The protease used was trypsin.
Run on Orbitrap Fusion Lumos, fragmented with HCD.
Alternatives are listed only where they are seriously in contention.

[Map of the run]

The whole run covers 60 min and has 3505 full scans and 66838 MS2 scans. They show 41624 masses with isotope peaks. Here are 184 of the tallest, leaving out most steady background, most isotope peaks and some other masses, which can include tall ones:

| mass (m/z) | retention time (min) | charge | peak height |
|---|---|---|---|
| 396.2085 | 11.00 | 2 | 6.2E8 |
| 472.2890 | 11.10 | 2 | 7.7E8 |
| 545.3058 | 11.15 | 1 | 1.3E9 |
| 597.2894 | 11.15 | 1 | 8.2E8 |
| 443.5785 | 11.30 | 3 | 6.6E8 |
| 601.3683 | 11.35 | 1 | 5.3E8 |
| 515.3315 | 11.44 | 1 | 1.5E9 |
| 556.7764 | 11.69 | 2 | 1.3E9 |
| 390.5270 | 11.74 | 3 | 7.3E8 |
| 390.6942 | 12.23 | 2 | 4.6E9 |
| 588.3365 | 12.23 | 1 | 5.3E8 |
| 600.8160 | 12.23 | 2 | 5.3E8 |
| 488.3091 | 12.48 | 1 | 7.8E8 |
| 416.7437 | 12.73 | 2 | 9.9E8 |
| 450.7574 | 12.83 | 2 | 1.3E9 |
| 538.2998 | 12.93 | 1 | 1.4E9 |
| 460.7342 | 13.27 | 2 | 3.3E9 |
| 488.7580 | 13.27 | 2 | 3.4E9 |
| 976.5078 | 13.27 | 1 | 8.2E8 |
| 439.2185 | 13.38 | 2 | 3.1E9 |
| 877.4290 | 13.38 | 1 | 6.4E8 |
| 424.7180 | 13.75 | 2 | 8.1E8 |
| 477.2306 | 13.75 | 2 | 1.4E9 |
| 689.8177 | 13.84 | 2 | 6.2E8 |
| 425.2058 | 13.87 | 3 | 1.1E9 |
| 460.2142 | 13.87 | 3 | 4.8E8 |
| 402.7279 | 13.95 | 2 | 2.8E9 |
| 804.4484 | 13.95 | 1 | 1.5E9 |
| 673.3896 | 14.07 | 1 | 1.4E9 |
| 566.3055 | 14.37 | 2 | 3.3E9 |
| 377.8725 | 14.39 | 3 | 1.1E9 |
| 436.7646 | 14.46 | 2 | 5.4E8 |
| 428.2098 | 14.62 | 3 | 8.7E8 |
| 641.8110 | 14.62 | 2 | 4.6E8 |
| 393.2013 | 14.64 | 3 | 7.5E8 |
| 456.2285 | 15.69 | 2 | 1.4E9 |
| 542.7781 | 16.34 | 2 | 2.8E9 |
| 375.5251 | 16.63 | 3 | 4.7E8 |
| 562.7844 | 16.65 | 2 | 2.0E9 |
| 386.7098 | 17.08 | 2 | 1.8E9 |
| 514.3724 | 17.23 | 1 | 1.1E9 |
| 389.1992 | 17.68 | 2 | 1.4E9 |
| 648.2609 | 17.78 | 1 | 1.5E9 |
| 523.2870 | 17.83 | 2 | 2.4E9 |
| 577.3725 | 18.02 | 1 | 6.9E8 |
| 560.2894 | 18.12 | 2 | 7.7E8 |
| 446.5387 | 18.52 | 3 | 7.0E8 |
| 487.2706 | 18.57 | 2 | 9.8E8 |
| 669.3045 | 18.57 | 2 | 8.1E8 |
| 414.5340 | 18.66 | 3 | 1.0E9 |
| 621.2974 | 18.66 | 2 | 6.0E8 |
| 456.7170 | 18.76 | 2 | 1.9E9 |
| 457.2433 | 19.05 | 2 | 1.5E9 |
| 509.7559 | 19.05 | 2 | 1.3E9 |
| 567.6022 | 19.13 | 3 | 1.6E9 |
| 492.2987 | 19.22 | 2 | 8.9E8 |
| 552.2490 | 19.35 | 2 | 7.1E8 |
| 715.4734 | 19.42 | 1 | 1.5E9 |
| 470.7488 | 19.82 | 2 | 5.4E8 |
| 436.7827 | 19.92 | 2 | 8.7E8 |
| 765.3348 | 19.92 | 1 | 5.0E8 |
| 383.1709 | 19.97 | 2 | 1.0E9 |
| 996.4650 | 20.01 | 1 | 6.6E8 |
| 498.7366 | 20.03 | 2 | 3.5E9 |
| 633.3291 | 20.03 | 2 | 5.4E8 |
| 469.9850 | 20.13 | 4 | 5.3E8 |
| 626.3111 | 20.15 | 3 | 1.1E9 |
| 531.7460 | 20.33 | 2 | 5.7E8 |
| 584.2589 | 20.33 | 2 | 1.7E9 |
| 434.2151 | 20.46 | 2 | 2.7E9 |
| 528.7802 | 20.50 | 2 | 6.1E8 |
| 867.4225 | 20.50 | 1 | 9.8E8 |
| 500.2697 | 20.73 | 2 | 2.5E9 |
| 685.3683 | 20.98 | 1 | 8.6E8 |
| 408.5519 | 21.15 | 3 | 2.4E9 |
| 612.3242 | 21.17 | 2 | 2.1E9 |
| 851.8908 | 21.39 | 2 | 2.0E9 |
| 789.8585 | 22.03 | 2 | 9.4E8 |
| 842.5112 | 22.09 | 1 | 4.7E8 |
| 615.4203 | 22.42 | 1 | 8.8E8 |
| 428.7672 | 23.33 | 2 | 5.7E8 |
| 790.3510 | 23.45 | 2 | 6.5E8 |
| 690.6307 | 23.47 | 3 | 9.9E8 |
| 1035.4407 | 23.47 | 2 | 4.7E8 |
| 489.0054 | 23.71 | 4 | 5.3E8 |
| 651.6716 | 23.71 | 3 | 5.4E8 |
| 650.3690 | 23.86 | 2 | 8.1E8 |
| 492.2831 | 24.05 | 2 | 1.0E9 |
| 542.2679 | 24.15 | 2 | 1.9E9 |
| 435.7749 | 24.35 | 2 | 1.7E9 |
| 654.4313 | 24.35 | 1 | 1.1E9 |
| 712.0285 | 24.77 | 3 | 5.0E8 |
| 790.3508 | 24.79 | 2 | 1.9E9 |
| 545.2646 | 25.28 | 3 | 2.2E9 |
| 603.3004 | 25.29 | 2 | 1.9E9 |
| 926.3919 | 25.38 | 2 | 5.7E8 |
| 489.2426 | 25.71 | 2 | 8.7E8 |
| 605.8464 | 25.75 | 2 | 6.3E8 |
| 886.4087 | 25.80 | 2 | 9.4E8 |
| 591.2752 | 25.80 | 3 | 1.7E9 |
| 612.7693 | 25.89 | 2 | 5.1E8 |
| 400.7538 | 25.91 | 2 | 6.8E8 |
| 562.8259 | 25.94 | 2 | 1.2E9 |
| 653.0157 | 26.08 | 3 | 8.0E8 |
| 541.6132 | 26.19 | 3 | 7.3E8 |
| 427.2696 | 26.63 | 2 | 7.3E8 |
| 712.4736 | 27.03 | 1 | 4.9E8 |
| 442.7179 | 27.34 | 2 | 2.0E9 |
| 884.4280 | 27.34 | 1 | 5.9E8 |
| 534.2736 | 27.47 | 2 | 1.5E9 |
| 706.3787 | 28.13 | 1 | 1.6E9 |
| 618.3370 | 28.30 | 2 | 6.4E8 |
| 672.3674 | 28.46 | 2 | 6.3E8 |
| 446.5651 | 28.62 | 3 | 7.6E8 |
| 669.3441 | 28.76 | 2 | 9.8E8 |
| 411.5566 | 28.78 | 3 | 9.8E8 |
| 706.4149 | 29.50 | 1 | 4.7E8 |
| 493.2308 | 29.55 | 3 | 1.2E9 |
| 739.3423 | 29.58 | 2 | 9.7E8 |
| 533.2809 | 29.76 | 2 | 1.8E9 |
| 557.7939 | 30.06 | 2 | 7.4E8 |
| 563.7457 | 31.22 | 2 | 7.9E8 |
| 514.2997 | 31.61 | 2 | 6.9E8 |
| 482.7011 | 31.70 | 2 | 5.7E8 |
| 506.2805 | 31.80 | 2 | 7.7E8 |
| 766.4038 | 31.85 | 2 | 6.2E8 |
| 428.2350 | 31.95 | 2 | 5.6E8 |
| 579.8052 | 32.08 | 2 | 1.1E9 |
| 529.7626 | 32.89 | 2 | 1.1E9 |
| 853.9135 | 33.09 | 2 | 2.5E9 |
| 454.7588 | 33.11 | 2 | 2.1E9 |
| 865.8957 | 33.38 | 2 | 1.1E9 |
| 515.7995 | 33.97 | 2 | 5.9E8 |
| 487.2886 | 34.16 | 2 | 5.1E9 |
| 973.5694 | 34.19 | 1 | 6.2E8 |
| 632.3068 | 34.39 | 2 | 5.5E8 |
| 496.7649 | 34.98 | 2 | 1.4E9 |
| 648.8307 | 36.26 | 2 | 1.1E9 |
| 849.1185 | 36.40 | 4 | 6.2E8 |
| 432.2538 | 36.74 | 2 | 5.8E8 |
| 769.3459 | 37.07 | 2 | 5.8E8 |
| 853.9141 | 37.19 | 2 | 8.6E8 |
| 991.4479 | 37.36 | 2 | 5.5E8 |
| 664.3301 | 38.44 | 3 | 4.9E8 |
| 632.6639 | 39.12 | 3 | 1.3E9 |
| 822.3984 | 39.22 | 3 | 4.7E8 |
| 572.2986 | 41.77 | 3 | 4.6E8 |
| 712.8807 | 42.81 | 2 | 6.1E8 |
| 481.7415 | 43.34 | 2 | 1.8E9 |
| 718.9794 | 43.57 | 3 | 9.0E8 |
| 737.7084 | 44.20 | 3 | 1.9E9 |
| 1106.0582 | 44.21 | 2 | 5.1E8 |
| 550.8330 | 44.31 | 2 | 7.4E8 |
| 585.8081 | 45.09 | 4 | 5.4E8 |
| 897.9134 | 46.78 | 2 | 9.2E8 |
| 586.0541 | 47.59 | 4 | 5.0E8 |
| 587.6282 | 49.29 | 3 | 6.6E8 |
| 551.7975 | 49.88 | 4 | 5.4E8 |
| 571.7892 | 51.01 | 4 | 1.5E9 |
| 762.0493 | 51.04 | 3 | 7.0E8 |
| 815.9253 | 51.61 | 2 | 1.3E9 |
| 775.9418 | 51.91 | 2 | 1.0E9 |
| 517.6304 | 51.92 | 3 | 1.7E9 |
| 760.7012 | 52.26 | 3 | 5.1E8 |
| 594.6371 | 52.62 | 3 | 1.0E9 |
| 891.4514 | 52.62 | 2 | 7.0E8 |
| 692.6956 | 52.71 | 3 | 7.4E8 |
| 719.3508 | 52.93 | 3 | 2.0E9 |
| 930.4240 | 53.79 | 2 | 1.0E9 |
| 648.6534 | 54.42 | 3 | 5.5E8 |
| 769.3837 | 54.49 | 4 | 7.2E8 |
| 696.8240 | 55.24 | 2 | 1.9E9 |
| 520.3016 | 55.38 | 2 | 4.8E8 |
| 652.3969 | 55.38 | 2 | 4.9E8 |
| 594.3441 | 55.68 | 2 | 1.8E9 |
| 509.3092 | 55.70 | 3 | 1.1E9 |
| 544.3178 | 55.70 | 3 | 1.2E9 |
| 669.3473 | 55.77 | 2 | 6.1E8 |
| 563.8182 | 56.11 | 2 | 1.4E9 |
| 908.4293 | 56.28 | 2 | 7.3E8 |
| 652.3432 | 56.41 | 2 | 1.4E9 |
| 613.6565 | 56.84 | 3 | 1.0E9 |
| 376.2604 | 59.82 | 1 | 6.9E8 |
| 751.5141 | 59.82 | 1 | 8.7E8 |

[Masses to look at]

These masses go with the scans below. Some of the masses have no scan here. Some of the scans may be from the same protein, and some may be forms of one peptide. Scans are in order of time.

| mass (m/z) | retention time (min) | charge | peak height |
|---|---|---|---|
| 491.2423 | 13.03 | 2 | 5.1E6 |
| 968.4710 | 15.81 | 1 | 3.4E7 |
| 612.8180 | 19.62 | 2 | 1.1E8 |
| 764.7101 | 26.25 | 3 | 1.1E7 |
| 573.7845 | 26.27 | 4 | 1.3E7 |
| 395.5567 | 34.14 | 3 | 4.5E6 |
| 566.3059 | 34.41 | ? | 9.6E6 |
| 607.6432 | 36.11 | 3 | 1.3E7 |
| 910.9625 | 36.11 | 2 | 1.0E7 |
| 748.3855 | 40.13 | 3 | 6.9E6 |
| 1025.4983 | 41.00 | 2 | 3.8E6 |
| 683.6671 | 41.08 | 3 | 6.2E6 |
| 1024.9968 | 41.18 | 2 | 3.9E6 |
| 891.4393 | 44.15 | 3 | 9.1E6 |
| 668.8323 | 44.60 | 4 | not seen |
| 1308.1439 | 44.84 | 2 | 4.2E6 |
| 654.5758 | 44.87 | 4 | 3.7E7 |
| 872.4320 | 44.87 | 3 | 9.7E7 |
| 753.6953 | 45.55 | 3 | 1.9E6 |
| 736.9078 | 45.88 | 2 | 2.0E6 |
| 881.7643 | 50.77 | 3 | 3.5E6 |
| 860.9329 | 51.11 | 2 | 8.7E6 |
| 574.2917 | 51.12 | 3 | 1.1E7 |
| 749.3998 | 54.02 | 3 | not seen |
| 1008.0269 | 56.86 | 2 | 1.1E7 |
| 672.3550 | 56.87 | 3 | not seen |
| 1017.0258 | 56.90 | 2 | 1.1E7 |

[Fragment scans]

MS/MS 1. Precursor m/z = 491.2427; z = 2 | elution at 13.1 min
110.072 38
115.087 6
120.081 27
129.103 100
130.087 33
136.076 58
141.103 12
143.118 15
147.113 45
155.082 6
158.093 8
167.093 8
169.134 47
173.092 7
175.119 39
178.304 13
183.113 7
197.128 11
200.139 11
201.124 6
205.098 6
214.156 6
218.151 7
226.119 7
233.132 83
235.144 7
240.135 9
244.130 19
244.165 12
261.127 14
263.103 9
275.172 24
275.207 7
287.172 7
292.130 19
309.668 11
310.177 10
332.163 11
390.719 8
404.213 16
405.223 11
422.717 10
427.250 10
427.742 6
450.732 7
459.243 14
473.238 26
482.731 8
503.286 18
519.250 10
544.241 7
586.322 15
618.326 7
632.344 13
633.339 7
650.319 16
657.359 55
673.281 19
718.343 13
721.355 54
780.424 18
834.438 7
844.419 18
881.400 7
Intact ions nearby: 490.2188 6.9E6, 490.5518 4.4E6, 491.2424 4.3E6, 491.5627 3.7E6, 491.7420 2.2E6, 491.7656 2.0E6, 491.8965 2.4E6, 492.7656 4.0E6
Annotated peaks:
y1 147.113
y2 218.151
y3 275.172
y4 404.213
y5 503.286
y6 650.319
y7 721.355
y8 834.438
b2 261.127
b3 332.163
y1-H2O 129.103
y1-NH3 130.087
y2-H2O 200.139
y2-NH3 201.124
y6-CH4SO 586.322
y7-CH4SO 657.359
b2-CH4SO 197.128
a2 233.132
prec-CH4SO++ 459.243
prec-NH3++ 482.731
Sequence: M[Oxidation]IAM[Oxidation]VEGAK
P(correct): 0.99

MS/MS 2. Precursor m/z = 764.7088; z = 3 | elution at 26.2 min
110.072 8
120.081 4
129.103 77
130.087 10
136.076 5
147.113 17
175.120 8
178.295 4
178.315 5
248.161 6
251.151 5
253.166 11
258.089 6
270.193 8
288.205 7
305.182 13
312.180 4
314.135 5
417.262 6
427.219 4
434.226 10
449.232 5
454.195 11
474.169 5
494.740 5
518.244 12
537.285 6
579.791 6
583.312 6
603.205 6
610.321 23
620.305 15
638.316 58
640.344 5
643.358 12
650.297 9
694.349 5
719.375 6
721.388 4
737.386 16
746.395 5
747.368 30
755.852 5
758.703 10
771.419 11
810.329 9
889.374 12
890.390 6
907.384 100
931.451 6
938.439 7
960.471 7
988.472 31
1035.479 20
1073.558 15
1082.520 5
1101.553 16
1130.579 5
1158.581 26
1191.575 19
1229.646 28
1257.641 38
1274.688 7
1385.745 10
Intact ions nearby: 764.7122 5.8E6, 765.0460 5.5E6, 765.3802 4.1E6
Annotated peaks:
y1 147.113
y2 248.161
y3 305.182
y4 434.226
y6 650.297
y7 810.329
y8 907.384
y8++ 454.195
y9 1035.479
y9++ 518.244
y11 1191.575
y17++ 938.439
b2 270.193
b3 417.262
b5 643.358
b6 771.419
b7 931.451
b8 988.472
b8++ 494.740
b9 1101.553
b10 1158.581
b10++ 579.791
b11 1257.641
b12 1385.745
y1-H2O 129.103
y1-NH3 130.087
y8-H2O 889.374
b2-NH3 253.166
a8 960.471
a9 1073.558
a10 1130.579
a11 1229.646
prec-H2O+++ 758.703
int(PC[Carbamidomethyl]) 258.089
int(PC[Carbamidomethyl]SE) 474.169
F immonium 120.081
Sequence: IRFPEQC[Carbamidomethyl]GIGVKPC[Carbamidomethyl]SEEGTK
P(correct): 0.99

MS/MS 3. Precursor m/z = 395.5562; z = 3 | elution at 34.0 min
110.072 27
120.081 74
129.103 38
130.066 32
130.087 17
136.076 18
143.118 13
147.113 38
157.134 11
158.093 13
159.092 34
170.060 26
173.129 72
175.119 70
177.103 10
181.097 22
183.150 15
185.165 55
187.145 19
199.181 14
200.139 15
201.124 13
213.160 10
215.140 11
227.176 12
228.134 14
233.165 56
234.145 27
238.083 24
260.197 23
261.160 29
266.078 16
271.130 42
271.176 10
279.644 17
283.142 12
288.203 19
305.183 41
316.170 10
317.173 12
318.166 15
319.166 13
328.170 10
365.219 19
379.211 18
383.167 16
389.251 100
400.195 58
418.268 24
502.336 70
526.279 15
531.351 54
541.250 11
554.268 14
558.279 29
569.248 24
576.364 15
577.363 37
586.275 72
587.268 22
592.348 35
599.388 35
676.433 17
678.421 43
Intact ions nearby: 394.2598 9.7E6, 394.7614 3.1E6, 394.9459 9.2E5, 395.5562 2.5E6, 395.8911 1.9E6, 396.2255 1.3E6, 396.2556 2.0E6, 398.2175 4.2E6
Annotated peaks:
y1 175.119
y2 288.203
y3 389.251
y4 502.336
y5 599.388
b3 400.195
b4 586.275
y1-NH3 158.093
y2-NH3 271.176
b3-NH3 383.167
b4-NH3 569.248
a4 558.279
W immonium 159.092
Sequence: QRDWPLTLR
P(correct): 0.99

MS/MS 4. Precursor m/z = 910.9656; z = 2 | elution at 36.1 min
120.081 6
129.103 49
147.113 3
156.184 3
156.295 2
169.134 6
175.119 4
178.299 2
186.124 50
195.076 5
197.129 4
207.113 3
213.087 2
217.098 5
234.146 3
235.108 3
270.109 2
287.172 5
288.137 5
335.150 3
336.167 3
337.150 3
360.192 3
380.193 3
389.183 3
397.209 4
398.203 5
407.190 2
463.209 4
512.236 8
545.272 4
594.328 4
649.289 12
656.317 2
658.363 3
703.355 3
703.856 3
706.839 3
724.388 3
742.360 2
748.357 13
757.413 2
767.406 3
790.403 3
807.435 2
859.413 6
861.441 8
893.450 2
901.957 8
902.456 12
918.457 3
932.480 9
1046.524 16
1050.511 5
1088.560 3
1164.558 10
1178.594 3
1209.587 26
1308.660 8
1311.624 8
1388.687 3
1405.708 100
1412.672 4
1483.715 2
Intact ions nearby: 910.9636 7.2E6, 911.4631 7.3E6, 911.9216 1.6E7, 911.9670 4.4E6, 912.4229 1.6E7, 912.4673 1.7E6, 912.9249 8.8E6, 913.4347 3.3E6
Annotated peaks:
y1 175.119
y2 335.150
y3 463.209
y4 649.289
y5 748.357
y6 861.441
y7 932.480
y8 1046.524
y9 1209.587
b6-H2O 594.328
prec-H2O++ 901.957
prec-NH3++ 902.456
int(TGK) 287.172
Sequence: DTGKPIYNAIVWQC[Carbamidomethyl]R
P(correct): 0.99

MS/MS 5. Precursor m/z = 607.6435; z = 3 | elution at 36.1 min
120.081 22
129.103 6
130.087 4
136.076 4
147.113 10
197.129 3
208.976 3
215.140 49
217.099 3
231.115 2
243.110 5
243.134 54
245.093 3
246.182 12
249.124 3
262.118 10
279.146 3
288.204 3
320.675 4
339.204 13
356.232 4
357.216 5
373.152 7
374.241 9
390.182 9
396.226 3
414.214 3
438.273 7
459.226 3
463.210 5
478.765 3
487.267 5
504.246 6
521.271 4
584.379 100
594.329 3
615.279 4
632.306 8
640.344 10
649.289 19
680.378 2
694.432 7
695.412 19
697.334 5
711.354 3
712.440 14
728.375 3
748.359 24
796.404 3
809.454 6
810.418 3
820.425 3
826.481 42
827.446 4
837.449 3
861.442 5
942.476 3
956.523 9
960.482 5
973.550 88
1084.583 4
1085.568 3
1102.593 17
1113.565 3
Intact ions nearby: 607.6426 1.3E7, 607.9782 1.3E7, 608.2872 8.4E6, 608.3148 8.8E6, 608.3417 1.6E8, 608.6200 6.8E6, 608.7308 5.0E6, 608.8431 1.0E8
Same neutral mass as scan 4, in a different charge state and at about the same time. Shared peaks include that scan's y3, y4, y5 and y6.
Annotated peaks:
y3 463.210
y4 649.289
y5 748.359
y6 861.442
b9 960.482
b6-H2O 594.329
b9-H2O 942.476
Y immonium 136.076
Sequence: DTGKPIYNAIVWQC[Carbamidomethyl]R
P(correct): 0.90

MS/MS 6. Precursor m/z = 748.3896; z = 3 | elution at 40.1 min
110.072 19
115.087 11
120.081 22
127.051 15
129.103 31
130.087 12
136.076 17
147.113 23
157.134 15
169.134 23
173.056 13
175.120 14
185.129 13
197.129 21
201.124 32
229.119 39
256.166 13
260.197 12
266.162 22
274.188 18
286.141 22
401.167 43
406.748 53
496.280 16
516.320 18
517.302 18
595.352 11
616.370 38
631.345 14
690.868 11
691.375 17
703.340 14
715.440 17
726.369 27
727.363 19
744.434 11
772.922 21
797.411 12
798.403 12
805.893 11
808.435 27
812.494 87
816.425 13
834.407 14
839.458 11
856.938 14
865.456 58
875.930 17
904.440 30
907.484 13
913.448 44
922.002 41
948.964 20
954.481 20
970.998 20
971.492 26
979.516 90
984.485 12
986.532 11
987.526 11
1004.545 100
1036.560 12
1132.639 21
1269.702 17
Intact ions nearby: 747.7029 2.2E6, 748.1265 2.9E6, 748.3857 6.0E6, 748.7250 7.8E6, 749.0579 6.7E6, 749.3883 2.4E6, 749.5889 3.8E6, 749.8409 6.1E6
Annotated peaks:
y1 147.113
y2 260.197
y4 516.320
y5 631.345
y6 744.434
y7 907.484
y8 1004.545
y9 1132.639
y10 1269.702
y12++ 772.922
y13++ 808.435
y14++ 865.456
y15++ 922.002
y16++ 979.516
b2 173.056
b3 286.141
b4 401.167
y1-H2O 129.103
y1-NH3 130.087
y8-H2O 986.532
y8-NH3 987.526
y11-NH3++ 690.868
y14-NH3++ 856.938
y16-NH3++ 970.998
b14-NH3++ 798.403
int(DI-CO) 201.124
int(DI) 229.119
int(HK) 266.162
H immonium 110.072
F immonium 120.081
Y immonium 136.076
y11-NH3++ 13C 691.375
y16-NH3++ 13C 971.492
Sequence: GDIDLNAFQHKPYLDQQIK
P(correct): 0.99

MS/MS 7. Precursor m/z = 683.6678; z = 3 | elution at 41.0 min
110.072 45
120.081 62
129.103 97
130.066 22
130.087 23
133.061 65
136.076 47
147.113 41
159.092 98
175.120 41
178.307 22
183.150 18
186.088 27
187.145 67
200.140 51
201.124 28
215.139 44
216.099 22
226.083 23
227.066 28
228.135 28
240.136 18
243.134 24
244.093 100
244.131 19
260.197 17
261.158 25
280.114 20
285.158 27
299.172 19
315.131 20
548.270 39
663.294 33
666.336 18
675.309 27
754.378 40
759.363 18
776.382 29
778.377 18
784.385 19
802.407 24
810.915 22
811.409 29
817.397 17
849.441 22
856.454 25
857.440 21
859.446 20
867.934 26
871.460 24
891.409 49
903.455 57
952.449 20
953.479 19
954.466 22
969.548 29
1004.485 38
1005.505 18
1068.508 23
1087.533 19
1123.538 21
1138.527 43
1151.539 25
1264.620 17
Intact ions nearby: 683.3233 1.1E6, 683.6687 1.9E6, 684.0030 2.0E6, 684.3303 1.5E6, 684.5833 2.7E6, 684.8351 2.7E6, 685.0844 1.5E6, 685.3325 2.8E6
Annotated peaks:
y1 147.113
y2 261.158
y5 548.270
y6 663.294
y7 776.382
y8 891.409
y9 1004.485
y10 1151.539
y11 1264.620
y13++ 754.378
y14++ 810.915
y15++ 867.934
y16++ 903.455
b2 244.093
b3 315.131
y1-H2O 129.103
y1-NH3 130.087
y2-NH3 244.131
y7-NH3 759.363
y10-CH4SO 1087.533
y14-NH3++ 802.407
y16-CH4SO++ 871.460
b2-H2O 226.083
b2-NH3 227.066
a2 216.099
int(ANI) 299.172
y14++ 13C 811.409
Sequence: DQANIDKIM[Oxidation]IDLDGTENK
P(correct): 0.99

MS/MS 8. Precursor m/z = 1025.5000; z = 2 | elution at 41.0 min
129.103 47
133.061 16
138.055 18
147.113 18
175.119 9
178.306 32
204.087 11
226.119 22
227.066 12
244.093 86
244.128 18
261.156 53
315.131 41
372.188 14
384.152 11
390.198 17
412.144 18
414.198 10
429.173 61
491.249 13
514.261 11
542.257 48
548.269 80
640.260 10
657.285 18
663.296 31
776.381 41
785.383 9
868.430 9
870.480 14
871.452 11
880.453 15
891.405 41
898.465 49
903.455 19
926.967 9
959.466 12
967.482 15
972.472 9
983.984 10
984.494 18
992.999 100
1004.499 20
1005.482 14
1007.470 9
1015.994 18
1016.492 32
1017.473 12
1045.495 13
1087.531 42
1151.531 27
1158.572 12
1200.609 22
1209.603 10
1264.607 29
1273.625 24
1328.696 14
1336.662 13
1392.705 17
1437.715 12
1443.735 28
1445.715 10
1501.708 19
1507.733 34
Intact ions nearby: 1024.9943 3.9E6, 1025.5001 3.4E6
Annotated peaks:
y1 147.113
y2 261.156
y3 390.198
y4 491.249
y5 548.269
y6 663.296
y7 776.381
y8 891.405
y9 1004.499
y10 1151.531
y11 1264.607
y12 1392.705
y13 1507.733
y16++ 903.455
y17++ 967.482
b2 244.093
b3 315.131
b4 429.173
b5 542.257
b6 657.285
b7 785.383
b8 898.465
b9 1045.495
b10 1158.572
b11 1273.625
b13 1501.708
y1-H2O 129.103
y2-NH3 244.128
y3-H2O 372.188
y10-CH4SO 1087.531
y11-CH4SO 1200.609
y13-CH4SO 1443.735
y16-CH4SO++ 871.452
b2-NH3 227.066
b4-NH3 412.144
b6-NH3 640.260
b8-H2O 880.453
a5 514.261
prec-CH4SO++ 992.999
prec-H2O++ 1015.994
prec-NH3++ 1016.492
int(ANID) 414.198
Sequence: DQANIDKIM[Oxidation]IDLDGTENK as its M+1 isotope
P(correct): 0.99

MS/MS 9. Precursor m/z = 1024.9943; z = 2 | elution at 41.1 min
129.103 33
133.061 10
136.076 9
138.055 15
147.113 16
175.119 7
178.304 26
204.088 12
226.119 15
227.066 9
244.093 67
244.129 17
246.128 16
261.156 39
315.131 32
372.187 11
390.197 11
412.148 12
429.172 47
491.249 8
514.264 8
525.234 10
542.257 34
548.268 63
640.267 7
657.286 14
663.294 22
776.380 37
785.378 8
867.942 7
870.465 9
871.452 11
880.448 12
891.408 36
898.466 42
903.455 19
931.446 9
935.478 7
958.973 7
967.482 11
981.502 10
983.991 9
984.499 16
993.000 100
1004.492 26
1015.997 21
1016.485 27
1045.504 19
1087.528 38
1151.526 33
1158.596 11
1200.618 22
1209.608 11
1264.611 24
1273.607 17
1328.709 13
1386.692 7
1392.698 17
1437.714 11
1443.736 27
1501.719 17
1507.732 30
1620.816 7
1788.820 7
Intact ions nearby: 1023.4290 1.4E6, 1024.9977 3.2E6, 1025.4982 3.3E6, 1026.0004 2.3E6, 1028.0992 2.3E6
The same neutral mass as scan 7, at another charge and at about the same time. The peaks in common include that scan's y6, y7, y8, y9, y10, y11, y15++ and y16++.
Annotated peaks:
y1 147.113
y2 261.156
y3 390.197
y4 491.249
y5 548.268
y6 663.294
y7 776.380
y8 891.408
y9 1004.492
y10 1151.526
y11 1264.611
y12 1392.698
y13 1507.732
y14 1620.816
y15++ 867.942
y16++ 903.455
y17++ 967.482
b2 244.093
b3 315.131
b4 429.172
b5 542.257
b6 657.286
b7 785.378
b8 898.466
b9 1045.504
b11 1273.607
b12 1386.692
b13 1501.719
b16 1788.820
y1-H2O 129.103
y2-NH3 244.129
y3-H2O 372.187
y10-CH4SO 1087.528
y11-CH4SO 1200.618
y12-CH4SO 1328.709
y13-CH4SO 1443.736
y16-CH4SO++ 871.452
y17-CH4SO++ 935.478
y17-NH3++ 958.973
b2-NH3 227.066
b4-NH3 412.148
b5-NH3 525.234
b8-H2O 880.448
b9-CH4SO 981.502
b11-CH4SO 1209.608
b13-CH4SO 1437.714
a5 514.264
a8 870.465
prec-CH4SO++ 993.000
prec-H2O++ 1015.997
prec-NH3++ 1016.485
Sequence: DQANIDKIM[Oxidation]IDLDGTENK
P(correct): 0.99

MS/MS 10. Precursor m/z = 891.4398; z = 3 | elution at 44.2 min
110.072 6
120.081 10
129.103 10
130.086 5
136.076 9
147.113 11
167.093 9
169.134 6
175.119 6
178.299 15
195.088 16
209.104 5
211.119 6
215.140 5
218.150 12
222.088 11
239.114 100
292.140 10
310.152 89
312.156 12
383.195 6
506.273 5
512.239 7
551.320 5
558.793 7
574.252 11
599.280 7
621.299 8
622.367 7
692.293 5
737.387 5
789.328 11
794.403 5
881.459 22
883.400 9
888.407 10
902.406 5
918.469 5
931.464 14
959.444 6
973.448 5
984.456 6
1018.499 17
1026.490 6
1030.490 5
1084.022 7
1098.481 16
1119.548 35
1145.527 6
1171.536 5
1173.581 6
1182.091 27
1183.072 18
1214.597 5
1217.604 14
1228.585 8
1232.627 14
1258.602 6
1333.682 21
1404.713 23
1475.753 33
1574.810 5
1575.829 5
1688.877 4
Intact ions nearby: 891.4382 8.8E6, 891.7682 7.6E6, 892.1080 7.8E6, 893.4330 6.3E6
Annotated peaks:
y1 147.113
y2 218.150
y5 551.320
y6 622.367
y7 794.403
y8 931.464
y9 1018.499
y10 1119.548
y11 1232.627
y12 1333.682
y13 1404.713
y14 1475.753
y15 1574.810
y16 1688.877
y20++ 1084.022
y22++ 1182.091
y23++ 1217.604
b2 239.114
b3 310.152
b5 506.273
b6 621.299
b8 883.400
b9 984.456
b10 1098.481
b11++ 599.280
b22++ 1171.536
y1-H2O 129.103
y1-NH3 130.086
y22-NH3++ 1173.581
b3-H2O 292.140
a2 211.119
int(HA) 209.104
int(TI) 215.140
int(PVD) 312.156
int(APVD) 383.195
int(PVDFD) 574.252
H immonium 110.072
F immonium 120.081
Y immonium 136.076
Sequence: THAPVDFDTNVAATITSHD[Carbamidomethyl]AGYIAK
P(correct): 0.40
Other candidates: THAPVDFDTNVAATITSH[Carbamidomethyl]DAGYIAK, probability 0.35

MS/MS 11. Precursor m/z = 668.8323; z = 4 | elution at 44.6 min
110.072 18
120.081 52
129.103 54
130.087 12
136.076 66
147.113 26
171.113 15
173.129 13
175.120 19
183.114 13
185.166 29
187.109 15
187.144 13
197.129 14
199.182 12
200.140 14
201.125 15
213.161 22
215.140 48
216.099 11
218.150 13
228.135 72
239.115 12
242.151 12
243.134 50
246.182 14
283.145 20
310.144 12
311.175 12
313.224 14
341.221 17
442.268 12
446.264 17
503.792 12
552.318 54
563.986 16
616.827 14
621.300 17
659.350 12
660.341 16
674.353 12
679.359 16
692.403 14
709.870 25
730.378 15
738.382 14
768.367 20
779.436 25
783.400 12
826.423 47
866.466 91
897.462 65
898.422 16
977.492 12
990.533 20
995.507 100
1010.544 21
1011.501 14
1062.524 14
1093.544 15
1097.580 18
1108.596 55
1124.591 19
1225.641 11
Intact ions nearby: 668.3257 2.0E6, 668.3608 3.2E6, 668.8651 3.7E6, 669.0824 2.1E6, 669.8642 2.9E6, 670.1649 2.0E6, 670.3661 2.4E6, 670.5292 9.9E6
Annotated peaks: nothing assigned
Sequence: unknown

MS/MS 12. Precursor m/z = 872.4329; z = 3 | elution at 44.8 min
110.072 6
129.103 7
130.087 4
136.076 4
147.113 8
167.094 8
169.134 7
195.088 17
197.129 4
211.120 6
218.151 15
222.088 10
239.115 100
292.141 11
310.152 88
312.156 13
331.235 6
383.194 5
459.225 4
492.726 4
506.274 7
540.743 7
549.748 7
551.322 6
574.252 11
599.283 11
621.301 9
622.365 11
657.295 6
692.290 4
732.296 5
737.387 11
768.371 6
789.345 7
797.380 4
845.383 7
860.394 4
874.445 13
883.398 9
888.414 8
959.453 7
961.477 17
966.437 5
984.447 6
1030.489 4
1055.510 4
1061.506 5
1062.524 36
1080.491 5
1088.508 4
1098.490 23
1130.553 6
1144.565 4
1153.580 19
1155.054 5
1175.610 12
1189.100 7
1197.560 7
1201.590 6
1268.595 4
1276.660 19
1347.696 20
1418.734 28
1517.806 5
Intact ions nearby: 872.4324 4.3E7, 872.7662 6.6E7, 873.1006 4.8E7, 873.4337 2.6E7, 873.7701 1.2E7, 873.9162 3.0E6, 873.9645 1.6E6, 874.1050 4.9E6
Annotated peaks:
y1 147.113
y2 218.151
y3 331.235
y5 551.322
y6 622.365
y7 737.387
y8 874.445
y9 961.477
y10 1062.524
y11 1175.610
y12 1276.660
y13 1347.696
y14 1418.734
y15 1517.806
y20++ 1055.510
y22++ 1153.580
y23++ 1189.100
b2 239.115
b3 310.152
b5 506.274
b6 621.301
b7 768.371
b8 883.398
b9 984.447
b9++ 492.726
b10 1098.490
b10++ 549.748
b11 1197.560
b11++ 599.283
b12 1268.595
b21++ 1061.506
y1-H2O 129.103
y1-NH3 130.087
y22-H2O++ 1144.565
b3-H2O 292.141
b9-H2O 966.437
b10-H2O++ 540.743
a2 211.120
int(PV-CO) 169.134
int(PV) 197.129
int(PVD) 312.156
int(APVD) 383.194
int(PVDF) 459.225
int(PVDFD) 574.252
H immonium 110.072
Y immonium 136.076
Sequence: THAPVDFDTNVAATITSHDAGYIAK
P(correct): 0.99

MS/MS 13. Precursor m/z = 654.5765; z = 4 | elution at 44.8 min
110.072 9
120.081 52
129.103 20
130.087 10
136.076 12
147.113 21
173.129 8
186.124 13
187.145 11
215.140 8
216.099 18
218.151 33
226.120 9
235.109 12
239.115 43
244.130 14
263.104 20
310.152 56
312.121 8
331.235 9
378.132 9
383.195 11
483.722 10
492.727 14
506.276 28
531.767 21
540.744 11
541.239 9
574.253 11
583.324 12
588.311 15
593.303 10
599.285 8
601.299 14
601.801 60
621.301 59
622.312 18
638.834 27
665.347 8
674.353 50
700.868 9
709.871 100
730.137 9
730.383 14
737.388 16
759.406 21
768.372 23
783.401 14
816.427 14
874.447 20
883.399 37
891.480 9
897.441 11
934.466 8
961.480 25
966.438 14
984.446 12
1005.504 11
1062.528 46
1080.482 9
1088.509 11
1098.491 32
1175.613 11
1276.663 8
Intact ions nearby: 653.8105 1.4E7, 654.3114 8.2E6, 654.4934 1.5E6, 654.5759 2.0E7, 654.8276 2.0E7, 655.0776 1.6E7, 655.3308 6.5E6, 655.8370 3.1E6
Same neutral mass as scan 12, in a different charge state and at about the same time. Recurring here: scan 12's y2, y3, y7, y8, y9, y10, y11 and y12.
Annotated peaks:
y1 147.113
y2 218.151
y3 331.235
y7 737.388
y8 874.447
y9 961.480
y10 1062.528
y10++ 531.767
y11 1175.613
y11++ 588.311
y12 1276.663
y12++ 638.834
y13++ 674.353
y14++ 709.871
y15++ 759.406
y16++ 816.427
b2 239.115
b3 310.152
b5 506.276
b6 621.301
b7 768.372
b8 883.399
b9 984.446
b9++ 492.727
b10 1098.491
b11++ 599.285
y1-H2O 129.103
y1-NH3 130.087
y13-H2O++ 665.347
y14-H2O++ 700.868
b9-H2O 966.438
b9-H2O++ 483.722
b10-H2O 1080.482
b10-H2O++ 540.744
b10-NH3++ 541.239
int(TI-CO) 187.145
int(TI) 215.140
int(TN) 216.099
int(AAT-H2O) 226.120
int(DF-CO) 235.109
int(AAT) 244.130
int(DF) 263.104
int(DFD) 378.132
int(APVD) 383.195
int(PVDFD) 574.253
H immonium 110.072
F immonium 120.081
Y immonium 136.076
Sequence: THAPVDFDTNVAATITSHDAGYIAK
P(correct): 0.99

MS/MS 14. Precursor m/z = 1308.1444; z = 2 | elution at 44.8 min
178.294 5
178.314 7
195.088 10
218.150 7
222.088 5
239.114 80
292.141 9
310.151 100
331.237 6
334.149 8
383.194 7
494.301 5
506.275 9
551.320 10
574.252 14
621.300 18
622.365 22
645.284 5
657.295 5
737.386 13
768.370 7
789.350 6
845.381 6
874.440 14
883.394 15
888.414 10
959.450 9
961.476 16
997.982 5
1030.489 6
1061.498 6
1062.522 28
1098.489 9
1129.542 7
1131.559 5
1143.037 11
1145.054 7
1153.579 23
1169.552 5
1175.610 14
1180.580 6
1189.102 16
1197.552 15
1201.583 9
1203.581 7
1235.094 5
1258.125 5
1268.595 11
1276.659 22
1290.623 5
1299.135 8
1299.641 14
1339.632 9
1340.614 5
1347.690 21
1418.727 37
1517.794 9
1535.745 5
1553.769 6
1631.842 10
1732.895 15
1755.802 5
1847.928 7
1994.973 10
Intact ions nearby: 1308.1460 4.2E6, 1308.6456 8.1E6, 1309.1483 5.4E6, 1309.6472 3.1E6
Same neutral mass as scan 12, in a different charge state and at about the same time. Shared peaks include that scan's y10, y11, y12, y13, y14, y15, y22++ and y23++.
Annotated peaks:
y2 218.150
y3 331.237
y4 494.301
y5 551.320
y6 622.365
y7 737.386
y8 874.440
y9 961.476
y10 1062.522
y11 1175.610
y12 1276.659
y13 1347.690
y14 1418.727
y15 1517.794
y16 1631.842
y17 1732.895
y18 1847.928
y19 1994.973
y22++ 1153.579
y23++ 1189.102
b2 239.114
b3 310.151
b5 506.275
b6 621.300
b7 768.370
b8 883.394
b10 1098.489
b11 1197.552
b12 1268.595
b13 1339.632
b15 1553.769
b21++ 1061.498
b22++ 1143.037
b24++ 1235.094
y22-NH3++ 1145.054
y23-NH3++ 1180.580
b3-H2O 292.141
b15-H2O 1535.745
prec-H2O++ 1299.135
prec-NH3++ 1299.641
int(APVD) 383.194
int(PVDFD) 574.252
Sequence: THAPVDFDTNVAATITSHDAGYIAK
P(correct): 0.99

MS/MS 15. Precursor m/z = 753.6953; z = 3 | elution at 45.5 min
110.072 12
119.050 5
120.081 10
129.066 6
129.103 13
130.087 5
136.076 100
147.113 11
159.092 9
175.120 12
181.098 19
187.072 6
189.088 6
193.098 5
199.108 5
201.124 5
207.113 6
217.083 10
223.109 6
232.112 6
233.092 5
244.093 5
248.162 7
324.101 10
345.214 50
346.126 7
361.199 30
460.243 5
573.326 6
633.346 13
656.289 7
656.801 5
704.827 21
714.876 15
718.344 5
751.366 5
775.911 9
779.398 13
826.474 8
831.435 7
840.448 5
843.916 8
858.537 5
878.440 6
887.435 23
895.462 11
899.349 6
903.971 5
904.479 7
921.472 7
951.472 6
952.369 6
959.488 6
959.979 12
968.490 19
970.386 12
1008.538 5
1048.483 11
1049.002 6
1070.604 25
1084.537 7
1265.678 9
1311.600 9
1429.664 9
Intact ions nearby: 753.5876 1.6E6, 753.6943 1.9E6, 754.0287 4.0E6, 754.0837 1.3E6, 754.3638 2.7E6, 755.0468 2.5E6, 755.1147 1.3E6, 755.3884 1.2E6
Annotated peaks:
y1 175.120
y2 361.199
y9 1070.604
y13++ 775.911
y15++ 903.971
y16++ 968.490
b2 324.101
y15-NH3++ 895.462
y16-H2O++ 959.488
y16-NH3++ 959.979
H immonium 110.072
Y immonium 136.076
W immonium 159.092
y15++ 13C 904.479
Sequence: YC[Carbamidomethyl]EQQTQNHPN[Deamidated]ASLLLWR
P(correct): 0.85

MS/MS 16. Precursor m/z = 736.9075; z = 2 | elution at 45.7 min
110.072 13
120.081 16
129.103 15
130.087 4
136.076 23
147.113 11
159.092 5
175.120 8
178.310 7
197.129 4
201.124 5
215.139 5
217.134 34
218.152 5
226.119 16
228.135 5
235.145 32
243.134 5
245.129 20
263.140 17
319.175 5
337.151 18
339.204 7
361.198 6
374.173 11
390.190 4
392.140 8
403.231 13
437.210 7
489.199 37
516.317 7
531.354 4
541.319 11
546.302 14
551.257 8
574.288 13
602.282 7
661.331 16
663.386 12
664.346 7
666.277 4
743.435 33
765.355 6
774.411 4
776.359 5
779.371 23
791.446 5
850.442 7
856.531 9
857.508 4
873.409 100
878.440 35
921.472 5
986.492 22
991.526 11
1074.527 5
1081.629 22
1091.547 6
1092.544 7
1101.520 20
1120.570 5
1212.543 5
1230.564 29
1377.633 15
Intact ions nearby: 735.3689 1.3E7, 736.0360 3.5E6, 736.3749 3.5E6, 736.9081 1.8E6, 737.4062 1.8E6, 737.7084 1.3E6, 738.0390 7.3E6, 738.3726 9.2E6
Annotated peaks:
y1 147.113
y5 531.354
y7 743.435
y10 1081.629
y10++ 541.319
b2 263.140
y1-H2O 129.103
y1-NH3 130.087
b2-H2O 245.129
b3-H2O 374.173
a2 235.145
int(PQL) 339.204
Y immonium 136.076
Sequence: YVEPQLPDVATLK
P(correct): 0.90
Probably co-isolated: LGEHNIDVLEGNEQFINAAK (3+), giving y2 218.152, y4 403.231, y5 516.317, b5 551.257, y6 663.386, b6 664.346, b7 779.371, y7 791.446, b8 878.440, b9 991.526, y10 1091.547, b10 1120.570

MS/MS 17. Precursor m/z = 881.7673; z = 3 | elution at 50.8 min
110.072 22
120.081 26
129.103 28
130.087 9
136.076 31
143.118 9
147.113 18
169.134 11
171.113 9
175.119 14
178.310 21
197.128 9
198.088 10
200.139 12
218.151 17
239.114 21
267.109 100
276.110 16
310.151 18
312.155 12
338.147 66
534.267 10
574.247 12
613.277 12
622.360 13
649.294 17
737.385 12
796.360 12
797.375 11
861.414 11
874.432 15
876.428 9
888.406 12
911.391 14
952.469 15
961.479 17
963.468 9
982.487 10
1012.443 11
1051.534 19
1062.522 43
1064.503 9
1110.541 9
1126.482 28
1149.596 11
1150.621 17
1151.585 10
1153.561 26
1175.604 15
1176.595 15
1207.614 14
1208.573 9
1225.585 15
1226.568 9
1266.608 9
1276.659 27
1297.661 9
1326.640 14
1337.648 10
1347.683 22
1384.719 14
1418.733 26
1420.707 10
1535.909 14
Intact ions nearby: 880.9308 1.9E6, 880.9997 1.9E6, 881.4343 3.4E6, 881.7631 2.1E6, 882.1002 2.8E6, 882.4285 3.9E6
Compared with scan 13, the neutral mass is about 28.00 Da heavier. The peaks in common include scan 13's y1, y2, y7, y8, y9, y10, y11 and y12. Moved by the same mass: scan 13's b3 to 338.147, b5 to 534.267, b6 to 649.294, b7 to 796.360, b8 to 911.391.
Annotated peaks:
y1 147.113
y2 218.151
y6 622.360
y7 737.385
y8 874.432
y9 961.479
y10 1062.522
y11 1175.604
y12 1276.659
y13 1347.683
y14 1418.733
y22++ 1153.561
b2 267.109
b3 338.147
b5 534.267
b6 649.294
b7 796.360
b8 911.391
b9 1012.443
b10 1126.482
b11++ 613.277
y1-H2O 129.103
y1-NH3 130.087
y2-H2O 200.139
b17-H2O++ 876.428
a2 239.114
a3 310.151
int(VA-CO) 143.118
int(PV-CO) 169.134
int(VA) 171.113
int(PV) 197.128
int(PVD) 312.155
H immonium 110.072
F immonium 120.081
Y immonium 136.076
Sequence: [Formyl]-THAPVDFDTNVAATITSHDAGYIAK
P(correct): 0.90

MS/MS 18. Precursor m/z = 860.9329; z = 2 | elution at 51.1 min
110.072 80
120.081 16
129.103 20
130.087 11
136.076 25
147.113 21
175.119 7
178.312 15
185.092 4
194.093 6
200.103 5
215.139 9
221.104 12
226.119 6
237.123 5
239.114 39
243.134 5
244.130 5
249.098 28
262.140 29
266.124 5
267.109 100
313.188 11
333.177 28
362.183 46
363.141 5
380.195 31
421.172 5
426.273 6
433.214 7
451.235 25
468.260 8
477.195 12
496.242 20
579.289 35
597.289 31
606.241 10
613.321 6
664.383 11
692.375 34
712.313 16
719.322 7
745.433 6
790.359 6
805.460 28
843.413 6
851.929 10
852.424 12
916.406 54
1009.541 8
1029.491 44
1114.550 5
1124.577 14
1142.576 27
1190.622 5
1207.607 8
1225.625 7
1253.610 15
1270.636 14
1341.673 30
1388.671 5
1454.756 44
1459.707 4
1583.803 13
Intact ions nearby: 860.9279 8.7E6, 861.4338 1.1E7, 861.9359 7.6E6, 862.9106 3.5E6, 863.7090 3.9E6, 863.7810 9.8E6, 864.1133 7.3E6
Annotated peaks: nothing assigned
Sequence: no confident match

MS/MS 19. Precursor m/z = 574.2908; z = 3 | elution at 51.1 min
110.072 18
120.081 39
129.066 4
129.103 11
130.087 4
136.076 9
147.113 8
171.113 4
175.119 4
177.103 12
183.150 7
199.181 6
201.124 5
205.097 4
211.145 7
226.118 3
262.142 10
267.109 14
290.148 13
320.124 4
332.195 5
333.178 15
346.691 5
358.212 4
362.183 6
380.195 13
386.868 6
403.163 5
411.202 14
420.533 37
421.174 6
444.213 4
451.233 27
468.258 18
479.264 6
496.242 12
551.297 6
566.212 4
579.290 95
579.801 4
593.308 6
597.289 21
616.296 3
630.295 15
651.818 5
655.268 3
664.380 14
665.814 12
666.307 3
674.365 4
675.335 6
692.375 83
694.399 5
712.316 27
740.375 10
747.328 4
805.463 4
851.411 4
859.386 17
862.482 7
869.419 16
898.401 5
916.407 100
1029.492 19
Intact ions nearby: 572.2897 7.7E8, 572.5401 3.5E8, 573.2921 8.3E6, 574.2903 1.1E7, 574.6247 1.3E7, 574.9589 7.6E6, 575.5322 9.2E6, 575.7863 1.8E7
Annotated peaks: nothing assigned
Sequence: none found

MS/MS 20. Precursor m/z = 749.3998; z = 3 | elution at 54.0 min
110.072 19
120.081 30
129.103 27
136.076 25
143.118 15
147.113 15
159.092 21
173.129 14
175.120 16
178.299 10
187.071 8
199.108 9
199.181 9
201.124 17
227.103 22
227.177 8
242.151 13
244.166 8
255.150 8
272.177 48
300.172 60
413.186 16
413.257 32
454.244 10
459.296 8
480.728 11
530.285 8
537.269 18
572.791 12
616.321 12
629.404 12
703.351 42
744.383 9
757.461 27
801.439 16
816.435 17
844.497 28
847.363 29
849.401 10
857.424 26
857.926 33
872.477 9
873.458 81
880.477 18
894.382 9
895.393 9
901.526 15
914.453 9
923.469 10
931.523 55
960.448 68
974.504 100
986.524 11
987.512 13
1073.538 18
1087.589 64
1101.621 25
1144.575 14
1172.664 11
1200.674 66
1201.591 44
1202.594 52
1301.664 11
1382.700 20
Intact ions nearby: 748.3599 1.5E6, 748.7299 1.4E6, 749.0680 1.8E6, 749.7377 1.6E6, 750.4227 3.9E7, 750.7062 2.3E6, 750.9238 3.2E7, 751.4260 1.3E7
Annotated peaks:
y1 147.113
y5 459.296
y7 629.404
y9 757.461
y10 844.497
y11 931.523
y13 1101.621
y14 1172.664
b7 847.363
b8 960.448
b8++ 480.728
b9 1073.538
b9++ 537.269
b10 1144.575
b10++ 572.791
b11 1201.591
y1-H2O 129.103
int(LAG) 242.151
b11 13C 1202.594
Sequence: RLM[Oxidation]DEEGILAGISSGAAVAAAVK as its M+1 isotope
P(correct): 0.99

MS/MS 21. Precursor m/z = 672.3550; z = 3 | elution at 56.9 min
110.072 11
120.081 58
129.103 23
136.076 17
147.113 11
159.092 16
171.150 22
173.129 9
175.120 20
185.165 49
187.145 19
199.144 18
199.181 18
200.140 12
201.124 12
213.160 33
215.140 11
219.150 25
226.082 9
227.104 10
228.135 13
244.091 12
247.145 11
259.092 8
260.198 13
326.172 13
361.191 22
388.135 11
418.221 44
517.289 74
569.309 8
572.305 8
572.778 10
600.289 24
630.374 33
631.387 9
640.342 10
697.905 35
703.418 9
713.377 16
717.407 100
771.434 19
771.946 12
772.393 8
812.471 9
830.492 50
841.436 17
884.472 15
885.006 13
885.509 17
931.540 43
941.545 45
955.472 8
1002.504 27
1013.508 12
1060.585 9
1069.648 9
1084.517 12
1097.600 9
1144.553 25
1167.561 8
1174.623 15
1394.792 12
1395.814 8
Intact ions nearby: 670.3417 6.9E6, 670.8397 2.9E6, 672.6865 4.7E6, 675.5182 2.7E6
Annotated peaks: nothing assigned
Sequence: unassigned

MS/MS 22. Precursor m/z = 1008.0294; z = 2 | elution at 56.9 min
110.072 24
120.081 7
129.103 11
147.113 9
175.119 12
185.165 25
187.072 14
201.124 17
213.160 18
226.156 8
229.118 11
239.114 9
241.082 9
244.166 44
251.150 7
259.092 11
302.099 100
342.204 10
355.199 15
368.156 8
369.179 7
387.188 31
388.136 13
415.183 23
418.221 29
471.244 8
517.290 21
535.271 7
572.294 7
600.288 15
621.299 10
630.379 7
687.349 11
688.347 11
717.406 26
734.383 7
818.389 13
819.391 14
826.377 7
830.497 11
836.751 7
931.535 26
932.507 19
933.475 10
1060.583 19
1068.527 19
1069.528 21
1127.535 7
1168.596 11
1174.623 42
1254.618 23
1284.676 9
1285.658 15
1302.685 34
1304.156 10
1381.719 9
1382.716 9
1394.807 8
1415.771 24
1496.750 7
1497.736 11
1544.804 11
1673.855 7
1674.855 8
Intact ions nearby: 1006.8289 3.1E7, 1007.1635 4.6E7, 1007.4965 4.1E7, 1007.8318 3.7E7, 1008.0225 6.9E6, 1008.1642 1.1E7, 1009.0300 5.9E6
Annotated peaks: nothing assigned
Sequence: unknown

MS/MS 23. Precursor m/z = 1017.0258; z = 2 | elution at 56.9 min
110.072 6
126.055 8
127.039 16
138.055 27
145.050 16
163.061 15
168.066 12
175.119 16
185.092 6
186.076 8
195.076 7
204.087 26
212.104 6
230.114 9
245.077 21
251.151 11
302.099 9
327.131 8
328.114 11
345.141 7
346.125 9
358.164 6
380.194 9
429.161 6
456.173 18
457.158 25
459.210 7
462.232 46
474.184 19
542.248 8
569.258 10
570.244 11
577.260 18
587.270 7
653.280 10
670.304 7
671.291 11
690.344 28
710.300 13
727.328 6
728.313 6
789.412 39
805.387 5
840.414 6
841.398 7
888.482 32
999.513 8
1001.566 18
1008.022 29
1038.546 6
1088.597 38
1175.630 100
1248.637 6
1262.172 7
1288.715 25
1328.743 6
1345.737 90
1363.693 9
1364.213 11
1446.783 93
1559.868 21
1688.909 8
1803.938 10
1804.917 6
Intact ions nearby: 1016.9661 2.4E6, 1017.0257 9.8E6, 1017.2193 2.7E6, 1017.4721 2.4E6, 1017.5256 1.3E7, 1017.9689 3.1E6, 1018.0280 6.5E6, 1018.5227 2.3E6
Annotated peaks:
y1 175.119
y4 462.232
y5 577.260
y6 690.344
y7 789.412
y8 888.482
y9 1001.566
y10 1088.597
y11 1175.630
y12 1288.715
y13 1345.737
y14 1446.783
y15 1559.868
y16 1688.909
y17 1803.938
b2 230.114
b3 345.141
b4 474.184
b5 587.270
b2-H2O 212.104
b3-H2O 327.131
b3-NH3 328.114
b4-H2O 456.173
b4-NH3 457.158
b5-H2O 569.258
b5-NH3 570.244
b6-H2O 670.304
b6-NH3 671.291
b7-H2O 727.328
b7-NH3 728.313
b8-H2O 840.414
b8-NH3 841.398
prec-H2O++ 1008.022
int(DE) 245.077
int(TDE) 346.125
int(DEL) 358.164
int(TDEL) 459.210
Sequence: QTDELTGLSSLVVLDSAER
P(correct): 0.99

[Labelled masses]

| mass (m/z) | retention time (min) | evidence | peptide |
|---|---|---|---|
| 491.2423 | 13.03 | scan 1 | M[Oxidation]IAM[Oxidation]VEGAK |
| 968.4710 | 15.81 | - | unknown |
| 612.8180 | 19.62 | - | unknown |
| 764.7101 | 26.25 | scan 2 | IRFPEQC[Carbamidomethyl]GIGVKPC[Carbamidomethyl]SEEGTK |
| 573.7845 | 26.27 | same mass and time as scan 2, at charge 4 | IRFPEQC[Carbamidomethyl]GIGVKPC[Carbamidomethyl]SEEGTK |
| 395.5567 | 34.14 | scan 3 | QRDWPLTLR |
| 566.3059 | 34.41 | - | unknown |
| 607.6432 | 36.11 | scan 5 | DTGKPIYNAIVWQC[Carbamidomethyl]R |
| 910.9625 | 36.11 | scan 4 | DTGKPIYNAIVWQC[Carbamidomethyl]R |
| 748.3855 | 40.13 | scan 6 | GDIDLNAFQHKPYLDQQIK |
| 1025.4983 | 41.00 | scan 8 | DQANIDKIM[Oxidation]IDLDGTENK as its M+1 isotope |
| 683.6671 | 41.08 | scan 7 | DQANIDKIM[Oxidation]IDLDGTENK |
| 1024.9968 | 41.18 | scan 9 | DQANIDKIM[Oxidation]IDLDGTENK |
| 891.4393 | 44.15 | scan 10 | THAPVDFDTNVAATITSHD[Carbamidomethyl]AGYIAK (only a guess) |
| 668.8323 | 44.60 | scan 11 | unknown |
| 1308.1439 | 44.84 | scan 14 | THAPVDFDTNVAATITSHDAGYIAK |
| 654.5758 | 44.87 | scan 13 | THAPVDFDTNVAATITSHDAGYIAK |
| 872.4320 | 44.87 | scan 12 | THAPVDFDTNVAATITSHDAGYIAK |
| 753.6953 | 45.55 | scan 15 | YC[Carbamidomethyl]EQQTQNHPN[Deamidated]ASLLLWR |
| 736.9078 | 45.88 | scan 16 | YVEPQLPDVATLK |
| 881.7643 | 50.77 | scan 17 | [Formyl]-THAPVDFDTNVAATITSHDAGYIAK |
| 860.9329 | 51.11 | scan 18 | unknown |
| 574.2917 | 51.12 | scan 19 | unknown |
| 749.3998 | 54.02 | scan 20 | RLM[Oxidation]DEEGILAGISSGAAVAAAVK as its M+1 isotope |
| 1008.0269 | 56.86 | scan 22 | unknown |
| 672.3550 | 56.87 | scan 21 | unknown |
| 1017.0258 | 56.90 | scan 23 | QTDELTGLSSLVVLDSAER |